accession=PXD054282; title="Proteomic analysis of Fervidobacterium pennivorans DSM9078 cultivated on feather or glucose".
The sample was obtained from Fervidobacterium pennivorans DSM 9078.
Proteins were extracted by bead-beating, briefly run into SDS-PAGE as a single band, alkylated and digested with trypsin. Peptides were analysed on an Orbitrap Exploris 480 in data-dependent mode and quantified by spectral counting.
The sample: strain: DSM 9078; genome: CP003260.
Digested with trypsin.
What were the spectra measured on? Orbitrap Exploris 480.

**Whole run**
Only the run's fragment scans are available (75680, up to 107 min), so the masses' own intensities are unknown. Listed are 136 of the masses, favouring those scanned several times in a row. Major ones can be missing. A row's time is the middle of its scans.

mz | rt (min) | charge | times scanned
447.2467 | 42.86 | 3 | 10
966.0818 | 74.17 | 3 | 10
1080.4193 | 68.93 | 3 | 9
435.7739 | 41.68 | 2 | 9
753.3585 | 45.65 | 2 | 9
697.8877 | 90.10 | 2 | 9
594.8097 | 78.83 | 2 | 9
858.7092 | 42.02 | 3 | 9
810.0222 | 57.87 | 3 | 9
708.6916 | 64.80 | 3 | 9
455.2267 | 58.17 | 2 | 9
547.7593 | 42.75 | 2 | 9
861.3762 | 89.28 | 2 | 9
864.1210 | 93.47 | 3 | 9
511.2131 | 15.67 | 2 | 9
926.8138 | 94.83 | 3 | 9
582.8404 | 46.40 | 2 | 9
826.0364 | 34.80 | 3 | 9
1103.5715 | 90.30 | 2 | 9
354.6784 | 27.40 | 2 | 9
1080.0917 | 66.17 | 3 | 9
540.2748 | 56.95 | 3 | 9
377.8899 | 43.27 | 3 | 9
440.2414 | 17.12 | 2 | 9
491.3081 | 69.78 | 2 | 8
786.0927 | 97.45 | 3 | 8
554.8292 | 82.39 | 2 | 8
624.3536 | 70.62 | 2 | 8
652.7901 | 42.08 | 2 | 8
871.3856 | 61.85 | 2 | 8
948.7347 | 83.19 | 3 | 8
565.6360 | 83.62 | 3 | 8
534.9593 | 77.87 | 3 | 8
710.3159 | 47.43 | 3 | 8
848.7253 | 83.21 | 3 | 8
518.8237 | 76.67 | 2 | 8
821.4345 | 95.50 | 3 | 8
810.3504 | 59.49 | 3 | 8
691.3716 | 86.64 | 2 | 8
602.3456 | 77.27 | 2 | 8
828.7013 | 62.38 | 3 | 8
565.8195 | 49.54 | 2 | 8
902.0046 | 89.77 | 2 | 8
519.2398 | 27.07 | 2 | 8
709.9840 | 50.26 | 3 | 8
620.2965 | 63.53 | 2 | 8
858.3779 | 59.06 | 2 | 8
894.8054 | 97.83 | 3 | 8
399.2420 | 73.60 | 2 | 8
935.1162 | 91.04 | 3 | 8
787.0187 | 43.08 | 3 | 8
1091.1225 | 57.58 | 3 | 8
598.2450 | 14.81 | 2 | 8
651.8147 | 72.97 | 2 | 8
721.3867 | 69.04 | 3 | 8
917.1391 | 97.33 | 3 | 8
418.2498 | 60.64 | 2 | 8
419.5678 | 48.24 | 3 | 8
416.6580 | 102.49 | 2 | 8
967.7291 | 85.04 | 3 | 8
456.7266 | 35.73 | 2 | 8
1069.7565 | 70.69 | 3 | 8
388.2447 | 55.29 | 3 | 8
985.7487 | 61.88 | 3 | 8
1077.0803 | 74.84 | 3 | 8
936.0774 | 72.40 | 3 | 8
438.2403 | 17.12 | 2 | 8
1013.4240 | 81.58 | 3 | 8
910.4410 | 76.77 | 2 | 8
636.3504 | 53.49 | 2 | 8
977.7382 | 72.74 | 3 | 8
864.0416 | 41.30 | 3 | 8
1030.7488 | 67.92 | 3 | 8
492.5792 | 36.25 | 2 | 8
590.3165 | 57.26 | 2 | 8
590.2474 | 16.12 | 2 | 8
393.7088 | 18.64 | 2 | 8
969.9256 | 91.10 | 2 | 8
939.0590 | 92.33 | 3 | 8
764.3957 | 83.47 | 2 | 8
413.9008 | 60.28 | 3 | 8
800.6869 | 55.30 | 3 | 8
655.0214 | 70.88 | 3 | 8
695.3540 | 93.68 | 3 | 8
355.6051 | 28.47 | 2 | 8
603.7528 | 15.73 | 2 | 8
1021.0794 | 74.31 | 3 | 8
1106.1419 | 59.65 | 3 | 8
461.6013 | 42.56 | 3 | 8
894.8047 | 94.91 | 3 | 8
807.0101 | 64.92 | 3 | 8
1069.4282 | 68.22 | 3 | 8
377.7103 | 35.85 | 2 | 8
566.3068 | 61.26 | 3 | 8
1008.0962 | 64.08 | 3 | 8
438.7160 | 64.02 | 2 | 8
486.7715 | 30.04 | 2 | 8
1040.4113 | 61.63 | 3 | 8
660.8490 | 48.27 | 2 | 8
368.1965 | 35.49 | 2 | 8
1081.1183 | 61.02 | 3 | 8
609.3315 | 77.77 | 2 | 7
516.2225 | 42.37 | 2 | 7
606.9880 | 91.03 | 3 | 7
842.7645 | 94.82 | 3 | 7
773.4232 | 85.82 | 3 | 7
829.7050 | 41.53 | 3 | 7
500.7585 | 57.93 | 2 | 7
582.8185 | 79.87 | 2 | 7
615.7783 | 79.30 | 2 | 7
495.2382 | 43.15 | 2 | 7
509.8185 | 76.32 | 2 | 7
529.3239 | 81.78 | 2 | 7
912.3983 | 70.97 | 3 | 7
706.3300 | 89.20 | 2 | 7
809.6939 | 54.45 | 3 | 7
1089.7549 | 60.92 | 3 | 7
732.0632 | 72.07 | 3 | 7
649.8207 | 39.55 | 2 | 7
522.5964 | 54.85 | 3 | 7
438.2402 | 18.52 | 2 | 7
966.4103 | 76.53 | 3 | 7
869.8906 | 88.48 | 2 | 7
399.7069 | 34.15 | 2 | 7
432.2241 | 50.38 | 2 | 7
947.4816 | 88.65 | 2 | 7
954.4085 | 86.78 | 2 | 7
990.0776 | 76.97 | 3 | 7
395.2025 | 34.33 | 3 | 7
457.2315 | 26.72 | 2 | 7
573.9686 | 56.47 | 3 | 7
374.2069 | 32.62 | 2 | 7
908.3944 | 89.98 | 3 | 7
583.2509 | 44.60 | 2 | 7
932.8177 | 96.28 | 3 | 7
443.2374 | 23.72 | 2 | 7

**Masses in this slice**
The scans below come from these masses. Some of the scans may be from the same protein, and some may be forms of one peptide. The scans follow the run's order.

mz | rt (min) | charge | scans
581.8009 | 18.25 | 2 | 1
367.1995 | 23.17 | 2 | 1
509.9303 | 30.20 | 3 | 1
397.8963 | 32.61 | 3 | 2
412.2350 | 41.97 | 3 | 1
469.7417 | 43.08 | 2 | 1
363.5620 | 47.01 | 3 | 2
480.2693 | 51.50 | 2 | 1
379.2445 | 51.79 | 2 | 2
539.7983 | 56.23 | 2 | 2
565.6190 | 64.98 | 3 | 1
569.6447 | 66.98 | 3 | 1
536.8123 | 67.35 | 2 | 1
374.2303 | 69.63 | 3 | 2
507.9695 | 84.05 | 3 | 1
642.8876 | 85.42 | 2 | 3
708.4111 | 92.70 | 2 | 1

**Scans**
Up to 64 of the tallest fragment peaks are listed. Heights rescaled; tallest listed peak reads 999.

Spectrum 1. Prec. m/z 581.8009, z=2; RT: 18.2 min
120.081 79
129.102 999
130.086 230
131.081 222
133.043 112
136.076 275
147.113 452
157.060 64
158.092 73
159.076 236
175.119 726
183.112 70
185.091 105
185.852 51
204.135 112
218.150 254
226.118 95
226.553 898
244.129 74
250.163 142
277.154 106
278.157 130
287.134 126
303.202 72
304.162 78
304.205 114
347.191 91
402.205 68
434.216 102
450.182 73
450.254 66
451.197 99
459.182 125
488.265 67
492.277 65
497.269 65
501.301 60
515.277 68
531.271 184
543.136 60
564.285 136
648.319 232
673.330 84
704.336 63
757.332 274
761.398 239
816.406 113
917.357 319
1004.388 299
Best hit: TGDKLSVDEAK 0.99
Matched peaks:
- y1-H2O, 129.10
- y1-NH3, 130.09
- a2, 131.08
- y1, 147.11
- b2, 159.08
- y2, 218.15
- y3, 347.19
- b4, 402.21
- b5-H2O, 497.27
- b5, 515.28
- y10(2+), 531.27
- y6, 648.32
- y7, 761.40
- b8, 816.41

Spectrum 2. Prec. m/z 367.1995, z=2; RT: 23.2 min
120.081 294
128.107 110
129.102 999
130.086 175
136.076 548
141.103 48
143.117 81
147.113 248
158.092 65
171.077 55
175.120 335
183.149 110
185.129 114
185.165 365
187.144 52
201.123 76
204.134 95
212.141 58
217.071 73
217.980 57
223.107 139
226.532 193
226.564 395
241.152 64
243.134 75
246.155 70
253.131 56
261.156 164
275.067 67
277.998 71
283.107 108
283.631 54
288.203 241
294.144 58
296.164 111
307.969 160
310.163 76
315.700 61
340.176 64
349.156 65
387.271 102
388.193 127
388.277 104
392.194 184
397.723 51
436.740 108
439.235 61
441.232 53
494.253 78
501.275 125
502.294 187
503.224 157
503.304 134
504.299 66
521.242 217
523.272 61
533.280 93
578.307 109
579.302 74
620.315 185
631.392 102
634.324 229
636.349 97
Best hit: LEMVGGK 0.70
Matched peaks:
- y1-H2O, 129.10
- y1-NH3, 130.09
- y1, 147.11
- y2, 204.13
- b2, 243.13
- y3, 261.16

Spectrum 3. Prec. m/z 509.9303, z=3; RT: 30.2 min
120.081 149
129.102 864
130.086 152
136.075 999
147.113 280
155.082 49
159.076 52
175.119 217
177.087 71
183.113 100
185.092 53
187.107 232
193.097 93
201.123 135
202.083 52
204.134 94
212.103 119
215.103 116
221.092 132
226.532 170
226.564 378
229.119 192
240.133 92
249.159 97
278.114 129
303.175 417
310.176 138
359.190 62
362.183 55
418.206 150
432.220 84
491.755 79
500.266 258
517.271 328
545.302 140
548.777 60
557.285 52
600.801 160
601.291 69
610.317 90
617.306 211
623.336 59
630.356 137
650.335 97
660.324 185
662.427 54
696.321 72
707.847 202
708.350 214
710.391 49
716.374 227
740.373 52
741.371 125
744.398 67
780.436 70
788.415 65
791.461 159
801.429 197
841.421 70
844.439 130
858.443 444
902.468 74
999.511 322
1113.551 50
Best hit: IDVSNPNKDIEQR 0.99
Matched peaks:
- y1, 175.12
- a2, 201.12
- b2, 229.12
- y2, 303.18
- b3-H2O, 310.18
- y3, 432.22
- y8-NH3(2+), 491.76
- y8(2+), 500.27
- y4, 545.30
- b10(2+), 548.78
- y9(2+), 557.29
- y10(2+), 600.80
- y11(2+), 650.34
- y5, 660.32
- y12(2+), 707.85
- y12(2+) M+1, 708.35
- y6, 788.42
- y7, 902.47
- y8, 999.51
- y9, 1113.55

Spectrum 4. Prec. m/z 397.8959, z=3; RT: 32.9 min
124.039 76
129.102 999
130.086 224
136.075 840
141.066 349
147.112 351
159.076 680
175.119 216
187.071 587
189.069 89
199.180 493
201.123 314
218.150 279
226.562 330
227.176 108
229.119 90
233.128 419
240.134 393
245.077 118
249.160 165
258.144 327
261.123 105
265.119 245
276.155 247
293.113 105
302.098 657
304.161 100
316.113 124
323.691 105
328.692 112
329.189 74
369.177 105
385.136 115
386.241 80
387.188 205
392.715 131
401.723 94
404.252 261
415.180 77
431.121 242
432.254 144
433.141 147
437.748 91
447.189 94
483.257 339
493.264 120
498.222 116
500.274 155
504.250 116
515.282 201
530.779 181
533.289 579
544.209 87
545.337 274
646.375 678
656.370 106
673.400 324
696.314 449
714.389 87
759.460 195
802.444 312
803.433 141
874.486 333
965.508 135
Best hit: IIYEQLKER 0.99
Matched peaks:
- imm Y, 136.08
- y1, 175.12
- a2, 199.18
- b2, 227.18
- y2, 304.16
- y5-NH3(2+), 328.69
- y6-H2O(2+), 392.72
- y6(2+), 401.72
- y3, 432.25
- y7(2+), 483.26
- b8-H2O(2+), 500.27
- y4, 545.34
- y5-NH3, 656.37
- y5, 673.40
- y6, 802.44
- y7, 965.51
Probably mixed in: MGEDILEKEK, charge 3, m/z 397.87; its peaks: y1 147.11, b2 189.07, y2 276.16, y3 404.25, b4 433.14, y5 646.38, y6 759.46, y7 874.49

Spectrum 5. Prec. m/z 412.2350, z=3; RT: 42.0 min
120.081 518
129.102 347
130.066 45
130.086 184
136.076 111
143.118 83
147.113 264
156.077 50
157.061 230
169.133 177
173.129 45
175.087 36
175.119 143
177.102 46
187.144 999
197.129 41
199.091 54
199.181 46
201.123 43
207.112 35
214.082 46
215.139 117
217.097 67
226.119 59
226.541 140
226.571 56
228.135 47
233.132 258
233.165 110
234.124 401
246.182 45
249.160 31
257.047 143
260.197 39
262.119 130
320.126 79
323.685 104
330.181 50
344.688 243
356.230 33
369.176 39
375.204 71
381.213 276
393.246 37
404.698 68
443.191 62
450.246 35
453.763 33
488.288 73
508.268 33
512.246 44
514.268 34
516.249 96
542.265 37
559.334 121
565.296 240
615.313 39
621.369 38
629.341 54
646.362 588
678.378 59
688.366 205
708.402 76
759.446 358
Best hit: TLNFLSANAKR 0.99
Matched peaks:
- imm F, 120.08
- y1, 175.12
- a2, 187.14
- b2-H2O, 197.13
- b2, 215.14
- y6(2+), 323.69
- internal LNF, 375.20
- y8(2+), 453.76
- y4, 488.29
- y5, 559.33
- y6-NH3, 629.34
- y6, 646.36
- y7, 759.45

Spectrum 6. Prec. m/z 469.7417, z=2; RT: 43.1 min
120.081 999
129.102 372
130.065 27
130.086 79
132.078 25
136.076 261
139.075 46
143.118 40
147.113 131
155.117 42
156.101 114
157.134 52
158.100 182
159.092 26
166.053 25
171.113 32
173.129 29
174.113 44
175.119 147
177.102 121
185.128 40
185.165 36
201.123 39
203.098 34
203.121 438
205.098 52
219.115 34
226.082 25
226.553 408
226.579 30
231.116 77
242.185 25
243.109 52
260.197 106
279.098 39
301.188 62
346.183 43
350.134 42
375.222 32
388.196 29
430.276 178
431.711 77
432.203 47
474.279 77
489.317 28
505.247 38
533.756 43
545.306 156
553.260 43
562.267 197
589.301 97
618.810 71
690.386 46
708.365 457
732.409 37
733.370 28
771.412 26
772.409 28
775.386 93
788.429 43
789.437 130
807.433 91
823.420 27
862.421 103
Best hit: MVYDAIAR 0.98
Matched peaks:
- imm Y, 136.08
- y1, 175.12
- a2, 203.12
- b2, 231.12
- internal YDA, 350.13
- y4, 430.28
- y5, 545.31
- y6, 708.37
- y7-H2O, 789.44
- y7, 807.43

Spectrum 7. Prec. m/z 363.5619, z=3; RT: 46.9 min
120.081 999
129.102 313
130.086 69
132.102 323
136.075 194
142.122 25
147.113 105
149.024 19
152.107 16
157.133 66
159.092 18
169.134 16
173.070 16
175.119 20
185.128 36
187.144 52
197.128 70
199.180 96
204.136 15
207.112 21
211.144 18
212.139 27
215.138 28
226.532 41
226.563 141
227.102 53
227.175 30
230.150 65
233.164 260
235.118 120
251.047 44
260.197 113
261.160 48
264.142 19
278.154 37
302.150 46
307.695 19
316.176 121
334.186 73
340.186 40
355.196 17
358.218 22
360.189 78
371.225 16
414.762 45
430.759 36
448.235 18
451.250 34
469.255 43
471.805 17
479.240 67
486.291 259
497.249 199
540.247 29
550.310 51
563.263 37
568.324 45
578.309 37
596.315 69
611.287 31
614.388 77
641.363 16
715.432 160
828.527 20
Best hit: FLLTKPEIK 0.99
Matched peaks:
- imm F, 120.08
- y1-H2O, 129.10
- y1-NH3, 130.09
- y1, 147.11
- internal LT-CO, 187.14
- internal LT-H2O, 197.13
- internal LL-CO, 199.18
- internal TK-H2O, 212.14
- internal LT, 215.14
- internal PE, 227.10
- internal LL, 227.18
- internal TK, 230.15
- a2, 233.16
- y2, 260.20
- b2, 261.16
- y5(2+), 307.70
- internal PEI, 340.19
- internal KPE, 355.20
- y6(2+), 358.22
- y3-H2O, 371.23
- y7(2+), 414.76
- y4, 486.29
- y5, 614.39
- y6, 715.43
- y7, 828.53

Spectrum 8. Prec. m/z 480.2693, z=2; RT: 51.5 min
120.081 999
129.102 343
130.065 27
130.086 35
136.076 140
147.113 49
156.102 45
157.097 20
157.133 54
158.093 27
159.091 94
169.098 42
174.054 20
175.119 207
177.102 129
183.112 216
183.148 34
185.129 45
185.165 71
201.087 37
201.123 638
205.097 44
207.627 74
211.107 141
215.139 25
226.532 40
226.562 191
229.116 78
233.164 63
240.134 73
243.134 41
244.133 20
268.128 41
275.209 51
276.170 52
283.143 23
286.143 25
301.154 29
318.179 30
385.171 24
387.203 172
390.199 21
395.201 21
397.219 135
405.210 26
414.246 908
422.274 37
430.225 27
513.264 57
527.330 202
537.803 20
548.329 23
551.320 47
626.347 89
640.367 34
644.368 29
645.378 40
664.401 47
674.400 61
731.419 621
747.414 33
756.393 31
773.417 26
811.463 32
Best hit: EVGFIPAAR 0.99
Matched peaks:
- imm F, 120.08
- internal VG-CO, 129.10
- internal VG, 157.10
- y1-NH3, 158.09
- internal PA, 169.10
- y1, 175.12
- internal GF-CO, 177.10
- a2, 201.12
- internal GF, 205.10
- y4(2+), 207.63
- b2-H2O, 211.11
- b2, 229.12
- internal PAA, 240.13
- b3-H2O, 268.13
- b3, 286.14
- internal GFI, 318.18
- y4-NH3, 397.22
- y4, 414.25
- y5, 527.33
- y6, 674.40
- y7, 731.42

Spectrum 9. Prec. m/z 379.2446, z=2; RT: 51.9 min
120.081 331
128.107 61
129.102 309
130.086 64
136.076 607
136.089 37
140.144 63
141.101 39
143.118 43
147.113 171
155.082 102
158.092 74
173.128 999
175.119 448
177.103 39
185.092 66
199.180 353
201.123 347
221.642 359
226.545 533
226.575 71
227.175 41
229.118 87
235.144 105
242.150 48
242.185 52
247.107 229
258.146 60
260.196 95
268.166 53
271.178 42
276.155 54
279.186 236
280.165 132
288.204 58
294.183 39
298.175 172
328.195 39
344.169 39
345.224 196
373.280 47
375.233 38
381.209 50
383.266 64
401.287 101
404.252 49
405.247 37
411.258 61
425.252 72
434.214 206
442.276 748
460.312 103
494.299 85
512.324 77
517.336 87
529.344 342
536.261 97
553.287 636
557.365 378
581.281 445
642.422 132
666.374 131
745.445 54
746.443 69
Best hit: SIPSLLK 0.99
Matched peaks:
- y1-H2O, 129.10
- y1-NH3, 130.09
- y1, 147.11
- a2, 173.13
- b2, 201.12
- y2-H2O, 242.19
- y2, 260.20
- y5(2+), 279.19
- b3-H2O, 280.17
- b3, 298.18
- y3, 373.28
- internal IPSL, 411.26
- y4, 460.31
- y5, 557.37
Probably mixed in: RYGGFIPGIR, charge 3, m/z 379.22; its peaks: y1 175.12, y2 288.20, y3 345.22, b4 434.21, y4 442.28, b5 581.28

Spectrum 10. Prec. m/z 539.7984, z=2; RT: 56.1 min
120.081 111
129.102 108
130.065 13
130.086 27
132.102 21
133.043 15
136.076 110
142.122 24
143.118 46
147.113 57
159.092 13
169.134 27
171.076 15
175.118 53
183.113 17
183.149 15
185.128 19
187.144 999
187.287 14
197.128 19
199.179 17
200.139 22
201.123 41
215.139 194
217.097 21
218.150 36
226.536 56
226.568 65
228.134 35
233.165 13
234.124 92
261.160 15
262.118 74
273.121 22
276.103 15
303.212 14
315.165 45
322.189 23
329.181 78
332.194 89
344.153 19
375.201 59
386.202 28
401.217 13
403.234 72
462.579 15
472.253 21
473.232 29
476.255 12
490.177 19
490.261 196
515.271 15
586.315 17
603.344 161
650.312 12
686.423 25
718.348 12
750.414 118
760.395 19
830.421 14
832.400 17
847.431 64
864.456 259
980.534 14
Against scan 5, this peptide measures about 156.10 Da lighter. Recurring here: scan 5's b2. Shifted by that mass: scan 5's y4 to 332.19 (y3 here), y5 to 403.23 (y4 here), y6 to 490.26 (y5 here), y7 to 603.34 (y6 here).
Best hit: TLNFLSANAK 0.99
Matched peaks:
- imm F, 120.08
- y1-H2O, 129.10
- y1-NH3, 130.09
- y1, 147.11
- a2, 187.14
- b2-H2O, 197.13
- y2-H2O, 200.14
- y2-NH3, 201.12
- b2, 215.14
- y2, 218.15
- internal LN, 228.13
- internal FL-CO, 233.17
- internal NF-CO, 234.12
- internal FL, 261.16
- internal NF, 262.12
- internal SAN, 273.12
- y3-NH3, 315.17
- b3, 329.18
- y3, 332.19
- internal SANA, 344.15
- internal LNF, 375.20
- y4-NH3, 386.20
- y4, 403.23
- y5-H2O, 472.25
- y5-NH3, 473.23
- b4, 476.26
- y5, 490.26
- y6-NH3, 586.32
- y6, 603.34
- y7, 750.41
- y8-NH3, 847.43
- y8, 864.46

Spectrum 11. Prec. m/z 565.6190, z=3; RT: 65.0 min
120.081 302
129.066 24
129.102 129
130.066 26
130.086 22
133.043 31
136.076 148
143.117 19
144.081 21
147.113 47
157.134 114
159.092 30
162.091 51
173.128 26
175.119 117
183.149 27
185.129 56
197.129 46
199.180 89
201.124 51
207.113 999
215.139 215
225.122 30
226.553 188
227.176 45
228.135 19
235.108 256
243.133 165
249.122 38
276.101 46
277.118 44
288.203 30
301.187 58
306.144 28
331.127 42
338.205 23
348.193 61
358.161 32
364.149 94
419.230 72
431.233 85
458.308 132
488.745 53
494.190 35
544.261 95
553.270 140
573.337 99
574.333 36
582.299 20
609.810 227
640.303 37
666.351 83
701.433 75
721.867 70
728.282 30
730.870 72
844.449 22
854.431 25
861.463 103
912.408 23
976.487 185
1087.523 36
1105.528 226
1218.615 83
Best hit: SFEIIEDC(cam)KDGIIR 0.99
Matched peaks:
- imm F, 120.08
- imm C(cam), 133.04
- y1, 175.12
- internal II-CO, 199.18
- a2, 207.11
- internal EI-CO, 215.14
- internal EI-H2O, 225.12
- internal II, 227.18
- b2, 235.11
- internal EI, 243.13
- internal FE-CO, 249.12
- internal FE, 277.12
- y2, 288.20
- internal IED, 358.16
- b3, 364.15
- y7(2+), 431.23
- y4, 458.31
- y8(2+), 488.75
- y9-H2O(2+), 544.26
- y9(2+), 553.27
- y5, 573.34
- y10(2+), 609.81
- y11(2+), 666.35
- y6, 701.43
- y12-H2O(2+), 721.87
- y12(2+), 730.87
- y7, 861.46
- y8, 976.49
- y9-H2O, 1087.52
- y9, 1105.53
- y10, 1218.62

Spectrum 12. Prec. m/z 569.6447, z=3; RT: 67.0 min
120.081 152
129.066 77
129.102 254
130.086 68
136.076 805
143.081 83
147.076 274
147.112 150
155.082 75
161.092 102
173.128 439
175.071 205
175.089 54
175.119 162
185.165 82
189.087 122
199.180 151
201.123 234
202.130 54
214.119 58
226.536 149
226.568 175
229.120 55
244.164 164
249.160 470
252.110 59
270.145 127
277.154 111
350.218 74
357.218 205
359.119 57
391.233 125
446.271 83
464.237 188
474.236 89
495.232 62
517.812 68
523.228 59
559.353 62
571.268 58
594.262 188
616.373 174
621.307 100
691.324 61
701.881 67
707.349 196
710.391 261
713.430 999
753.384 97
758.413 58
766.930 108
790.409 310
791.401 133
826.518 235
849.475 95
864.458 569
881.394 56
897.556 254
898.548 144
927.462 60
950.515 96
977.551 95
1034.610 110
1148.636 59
Best hit: SSIGDVNHALPGLSLAR 0.99
Matched peaks:
- a2, 147.08
- b2, 175.07
- y1, 175.12
- b3-H2O, 270.15
- y7(2+), 357.22
- y4, 446.27
- y10(2+), 517.81
- y5, 559.35
- y6, 616.37
- y14-NH3(2+), 701.88
- y14(2+), 710.39
- y7, 713.43
- y15-NH3(2+), 758.41
- y15(2+), 766.93
- y8, 826.52
- b9, 881.39
- y9, 897.56
- y10, 1034.61
- y11, 1148.64

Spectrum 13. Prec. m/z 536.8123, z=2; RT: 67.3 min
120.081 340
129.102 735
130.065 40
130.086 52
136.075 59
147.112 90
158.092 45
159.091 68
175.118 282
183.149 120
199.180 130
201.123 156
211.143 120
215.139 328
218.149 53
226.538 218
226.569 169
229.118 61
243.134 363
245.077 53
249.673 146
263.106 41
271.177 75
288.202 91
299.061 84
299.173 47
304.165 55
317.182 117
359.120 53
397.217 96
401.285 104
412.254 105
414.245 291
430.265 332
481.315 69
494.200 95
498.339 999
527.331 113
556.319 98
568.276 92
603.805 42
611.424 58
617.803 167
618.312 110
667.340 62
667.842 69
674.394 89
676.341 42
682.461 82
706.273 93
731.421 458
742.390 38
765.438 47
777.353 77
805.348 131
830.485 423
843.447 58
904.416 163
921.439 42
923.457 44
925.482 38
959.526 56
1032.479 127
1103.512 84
Relative to scan 8, the neutral mass is about 113.09 Da heavier. The peaks in common include scan 8's y1, y4, y5, y6 and y7.
Best hit: LEVGFIPAAR 0.99
Matched peaks:
- imm F, 120.08
- y1-NH3, 158.09
- y1, 175.12
- a2, 215.14
- b2, 243.13
- internal VGF, 304.17
- y4-NH3, 397.22
- y4, 414.25
- y5, 527.33
- y6, 674.39
- y7, 731.42
- y8, 830.49
- y9, 959.53

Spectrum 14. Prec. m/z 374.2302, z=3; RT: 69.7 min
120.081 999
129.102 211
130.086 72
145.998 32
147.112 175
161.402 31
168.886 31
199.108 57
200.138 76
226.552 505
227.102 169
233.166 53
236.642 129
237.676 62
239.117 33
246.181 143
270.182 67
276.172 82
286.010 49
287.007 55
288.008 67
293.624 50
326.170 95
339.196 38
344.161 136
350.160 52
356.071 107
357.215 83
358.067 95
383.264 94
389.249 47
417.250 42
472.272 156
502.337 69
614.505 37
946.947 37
Best hit: FKLIFPEVK 0.90
Matched peaks:
- imm F, 120.08
- y1-H2O, 129.10
- y1-NH3, 130.09
- y1, 147.11
- internal PE-CO, 199.11
- internal PE, 227.10
- y4(2+), 236.64
- y2, 246.18
- b2, 276.17
- internal PEV, 326.17
- y3-H2O, 357.22
- b3, 389.25
- y4, 472.27
- b4, 502.34

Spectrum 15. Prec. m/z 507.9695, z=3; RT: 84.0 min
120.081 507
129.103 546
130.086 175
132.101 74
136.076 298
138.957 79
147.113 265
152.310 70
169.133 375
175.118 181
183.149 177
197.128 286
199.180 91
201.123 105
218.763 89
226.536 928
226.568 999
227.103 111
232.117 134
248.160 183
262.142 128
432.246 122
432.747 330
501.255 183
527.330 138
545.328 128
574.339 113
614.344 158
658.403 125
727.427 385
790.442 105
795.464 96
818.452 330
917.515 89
Best hit: RVMNLLHLLGIDK 0.99
Matched peaks:
- b2-NH3(2+), 120.08
- y1-H2O, 129.10
- y1-NH3, 130.09
- y1, 147.11
- y2, 262.14
- y4, 432.25
- b7(2+), 432.75
- b4, 501.26
- y5, 545.33
- b10(2+), 574.34
- b5, 614.34
- y6, 658.40
- b6, 727.43
- y7, 795.46

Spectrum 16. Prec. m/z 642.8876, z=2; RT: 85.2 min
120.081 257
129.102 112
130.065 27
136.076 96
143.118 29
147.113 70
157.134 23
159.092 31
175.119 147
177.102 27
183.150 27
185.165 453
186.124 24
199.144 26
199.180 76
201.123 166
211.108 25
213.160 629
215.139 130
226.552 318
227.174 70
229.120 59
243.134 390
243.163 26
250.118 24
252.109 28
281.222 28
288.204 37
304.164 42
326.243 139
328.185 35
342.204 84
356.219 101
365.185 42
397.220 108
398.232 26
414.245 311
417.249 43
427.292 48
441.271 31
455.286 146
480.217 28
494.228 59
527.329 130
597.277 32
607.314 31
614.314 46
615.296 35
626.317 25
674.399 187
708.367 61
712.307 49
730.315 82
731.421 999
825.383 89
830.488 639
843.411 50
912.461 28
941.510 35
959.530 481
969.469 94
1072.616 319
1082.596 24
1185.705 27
Against scan 13, the neutral mass is about 212.15 Da heavier. Shared peaks include scan 13's y1, y4, y5, y6, y7, y8 and y9. Shifted by that mass: that scan's b2 to 455.29 (b4 here).
Best hit: VLLEVGFIPAAR 0.99
Matched peaks:
- imm F, 120.08
- y1, 175.12
- a2, 185.17
- internal LL-CO, 199.18
- internal EV-CO, 201.12
- internal EV-H2O, 211.11
- b2, 213.16
- internal LE-CO, 215.14
- internal LL, 227.17
- internal EV, 229.12
- internal LE, 243.13
- internal VGF, 304.16
- b3, 326.24
- internal LEV, 342.20
- internal LLE, 356.22
- y4-NH3, 397.22
- y4, 414.25
- internal VGFI, 417.25
- a4, 427.29
- b4, 455.29
- y5, 527.33
- y6, 674.40
- y7, 731.42
- y8, 830.49
- y9, 959.53
- y10, 1072.62
- y11, 1185.71

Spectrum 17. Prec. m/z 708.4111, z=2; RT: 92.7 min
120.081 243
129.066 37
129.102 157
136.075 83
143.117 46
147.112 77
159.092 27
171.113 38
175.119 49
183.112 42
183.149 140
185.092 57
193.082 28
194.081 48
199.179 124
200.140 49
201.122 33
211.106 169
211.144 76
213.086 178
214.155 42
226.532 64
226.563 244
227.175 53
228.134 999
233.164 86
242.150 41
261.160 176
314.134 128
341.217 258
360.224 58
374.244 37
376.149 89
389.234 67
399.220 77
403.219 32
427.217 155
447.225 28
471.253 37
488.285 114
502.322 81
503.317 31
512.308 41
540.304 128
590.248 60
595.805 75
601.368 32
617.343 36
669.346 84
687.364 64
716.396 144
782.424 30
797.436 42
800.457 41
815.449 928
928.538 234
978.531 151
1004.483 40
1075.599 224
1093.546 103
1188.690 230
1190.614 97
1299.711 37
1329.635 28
Best hit: VQIFIPTDILEK 0.99
Matched peaks:
- imm F, 120.08
- y1-H2O, 129.10
- y1, 147.11
- internal IP-CO, 183.15
- internal IL-CO, 199.18
- a2, 200.14
- b2-NH3, 211.11
- internal IP, 211.14
- internal QI-CO, 214.16
- internal IL, 227.18
- b2, 228.13
- internal IF-CO, 233.16
- internal QI, 242.15
- internal IF, 261.16
- internal PTD, 314.13
- b3, 341.22
- internal IFI, 374.24
- y7-H2O(2+), 399.22
- internal IPTD, 427.22
- b4, 488.29
- y4, 502.32
- internal PTDIL, 540.30
- b5, 601.37
- y5, 617.34
- internal PTDILE, 669.35
- y7-H2O, 797.44
- y7, 815.45
- y8, 928.54
- y9, 1075.60
- y10, 1188.69
- y11-NH3, 1299.71

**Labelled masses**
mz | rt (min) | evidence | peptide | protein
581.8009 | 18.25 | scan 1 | TGDKLSVDEAK | mutL
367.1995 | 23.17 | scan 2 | LEMVGGK (uncertain) | mutL, if the peptide is right
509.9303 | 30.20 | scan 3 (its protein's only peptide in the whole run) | IDVSNPNKDIEQR | Glycosyl transferase possibly involved in lipopolysaccharide synthesis (H9U9S1) (rests on one peptide)
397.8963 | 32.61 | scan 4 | IIYEQLKER | mutL
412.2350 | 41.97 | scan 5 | TLNFLSANAKR | whiA
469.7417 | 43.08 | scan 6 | MVYDAIAR | mutL
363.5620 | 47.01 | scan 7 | FLLTKPEIK | mutL
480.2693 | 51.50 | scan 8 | EVGFIPAAR | whiA
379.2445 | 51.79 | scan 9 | SIPSLLK | mutL
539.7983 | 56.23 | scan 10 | TLNFLSANAK | whiA
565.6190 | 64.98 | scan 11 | SFEIIEDC(cam)KDGIIR | mutL
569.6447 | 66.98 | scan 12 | SSIGDVNHALPGLSLAR | MazG family protein (H9UCW8)
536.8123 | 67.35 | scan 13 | LEVGFIPAAR | whiA
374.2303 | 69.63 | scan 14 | FKLIFPEVK | mutL
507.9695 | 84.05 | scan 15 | RVMNLLHLLGIDK | whiA
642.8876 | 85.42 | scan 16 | VLLEVGFIPAAR | whiA
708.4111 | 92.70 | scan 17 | VQIFIPTDILEK | whiA

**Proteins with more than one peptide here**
- Scans 1, 4, 6, 7, 9, 11 and 14: 7 peptides of DNA mismatch repair protein MutL (mutL, H9UEL6). These scans cover residues 179-187, 209-231, 312-319, 464-472, 524-530 and 570-580 of its 616 residues. Scan 2 may belong here too.
- Scans 5, 8, 10, 13, 15, 16 and 17: 7 peptides of Probable cell division protein WhiA (whiA, H9UDE8). These scans cover residues 47-71, 86-97 and 215-225 of its 303 residues.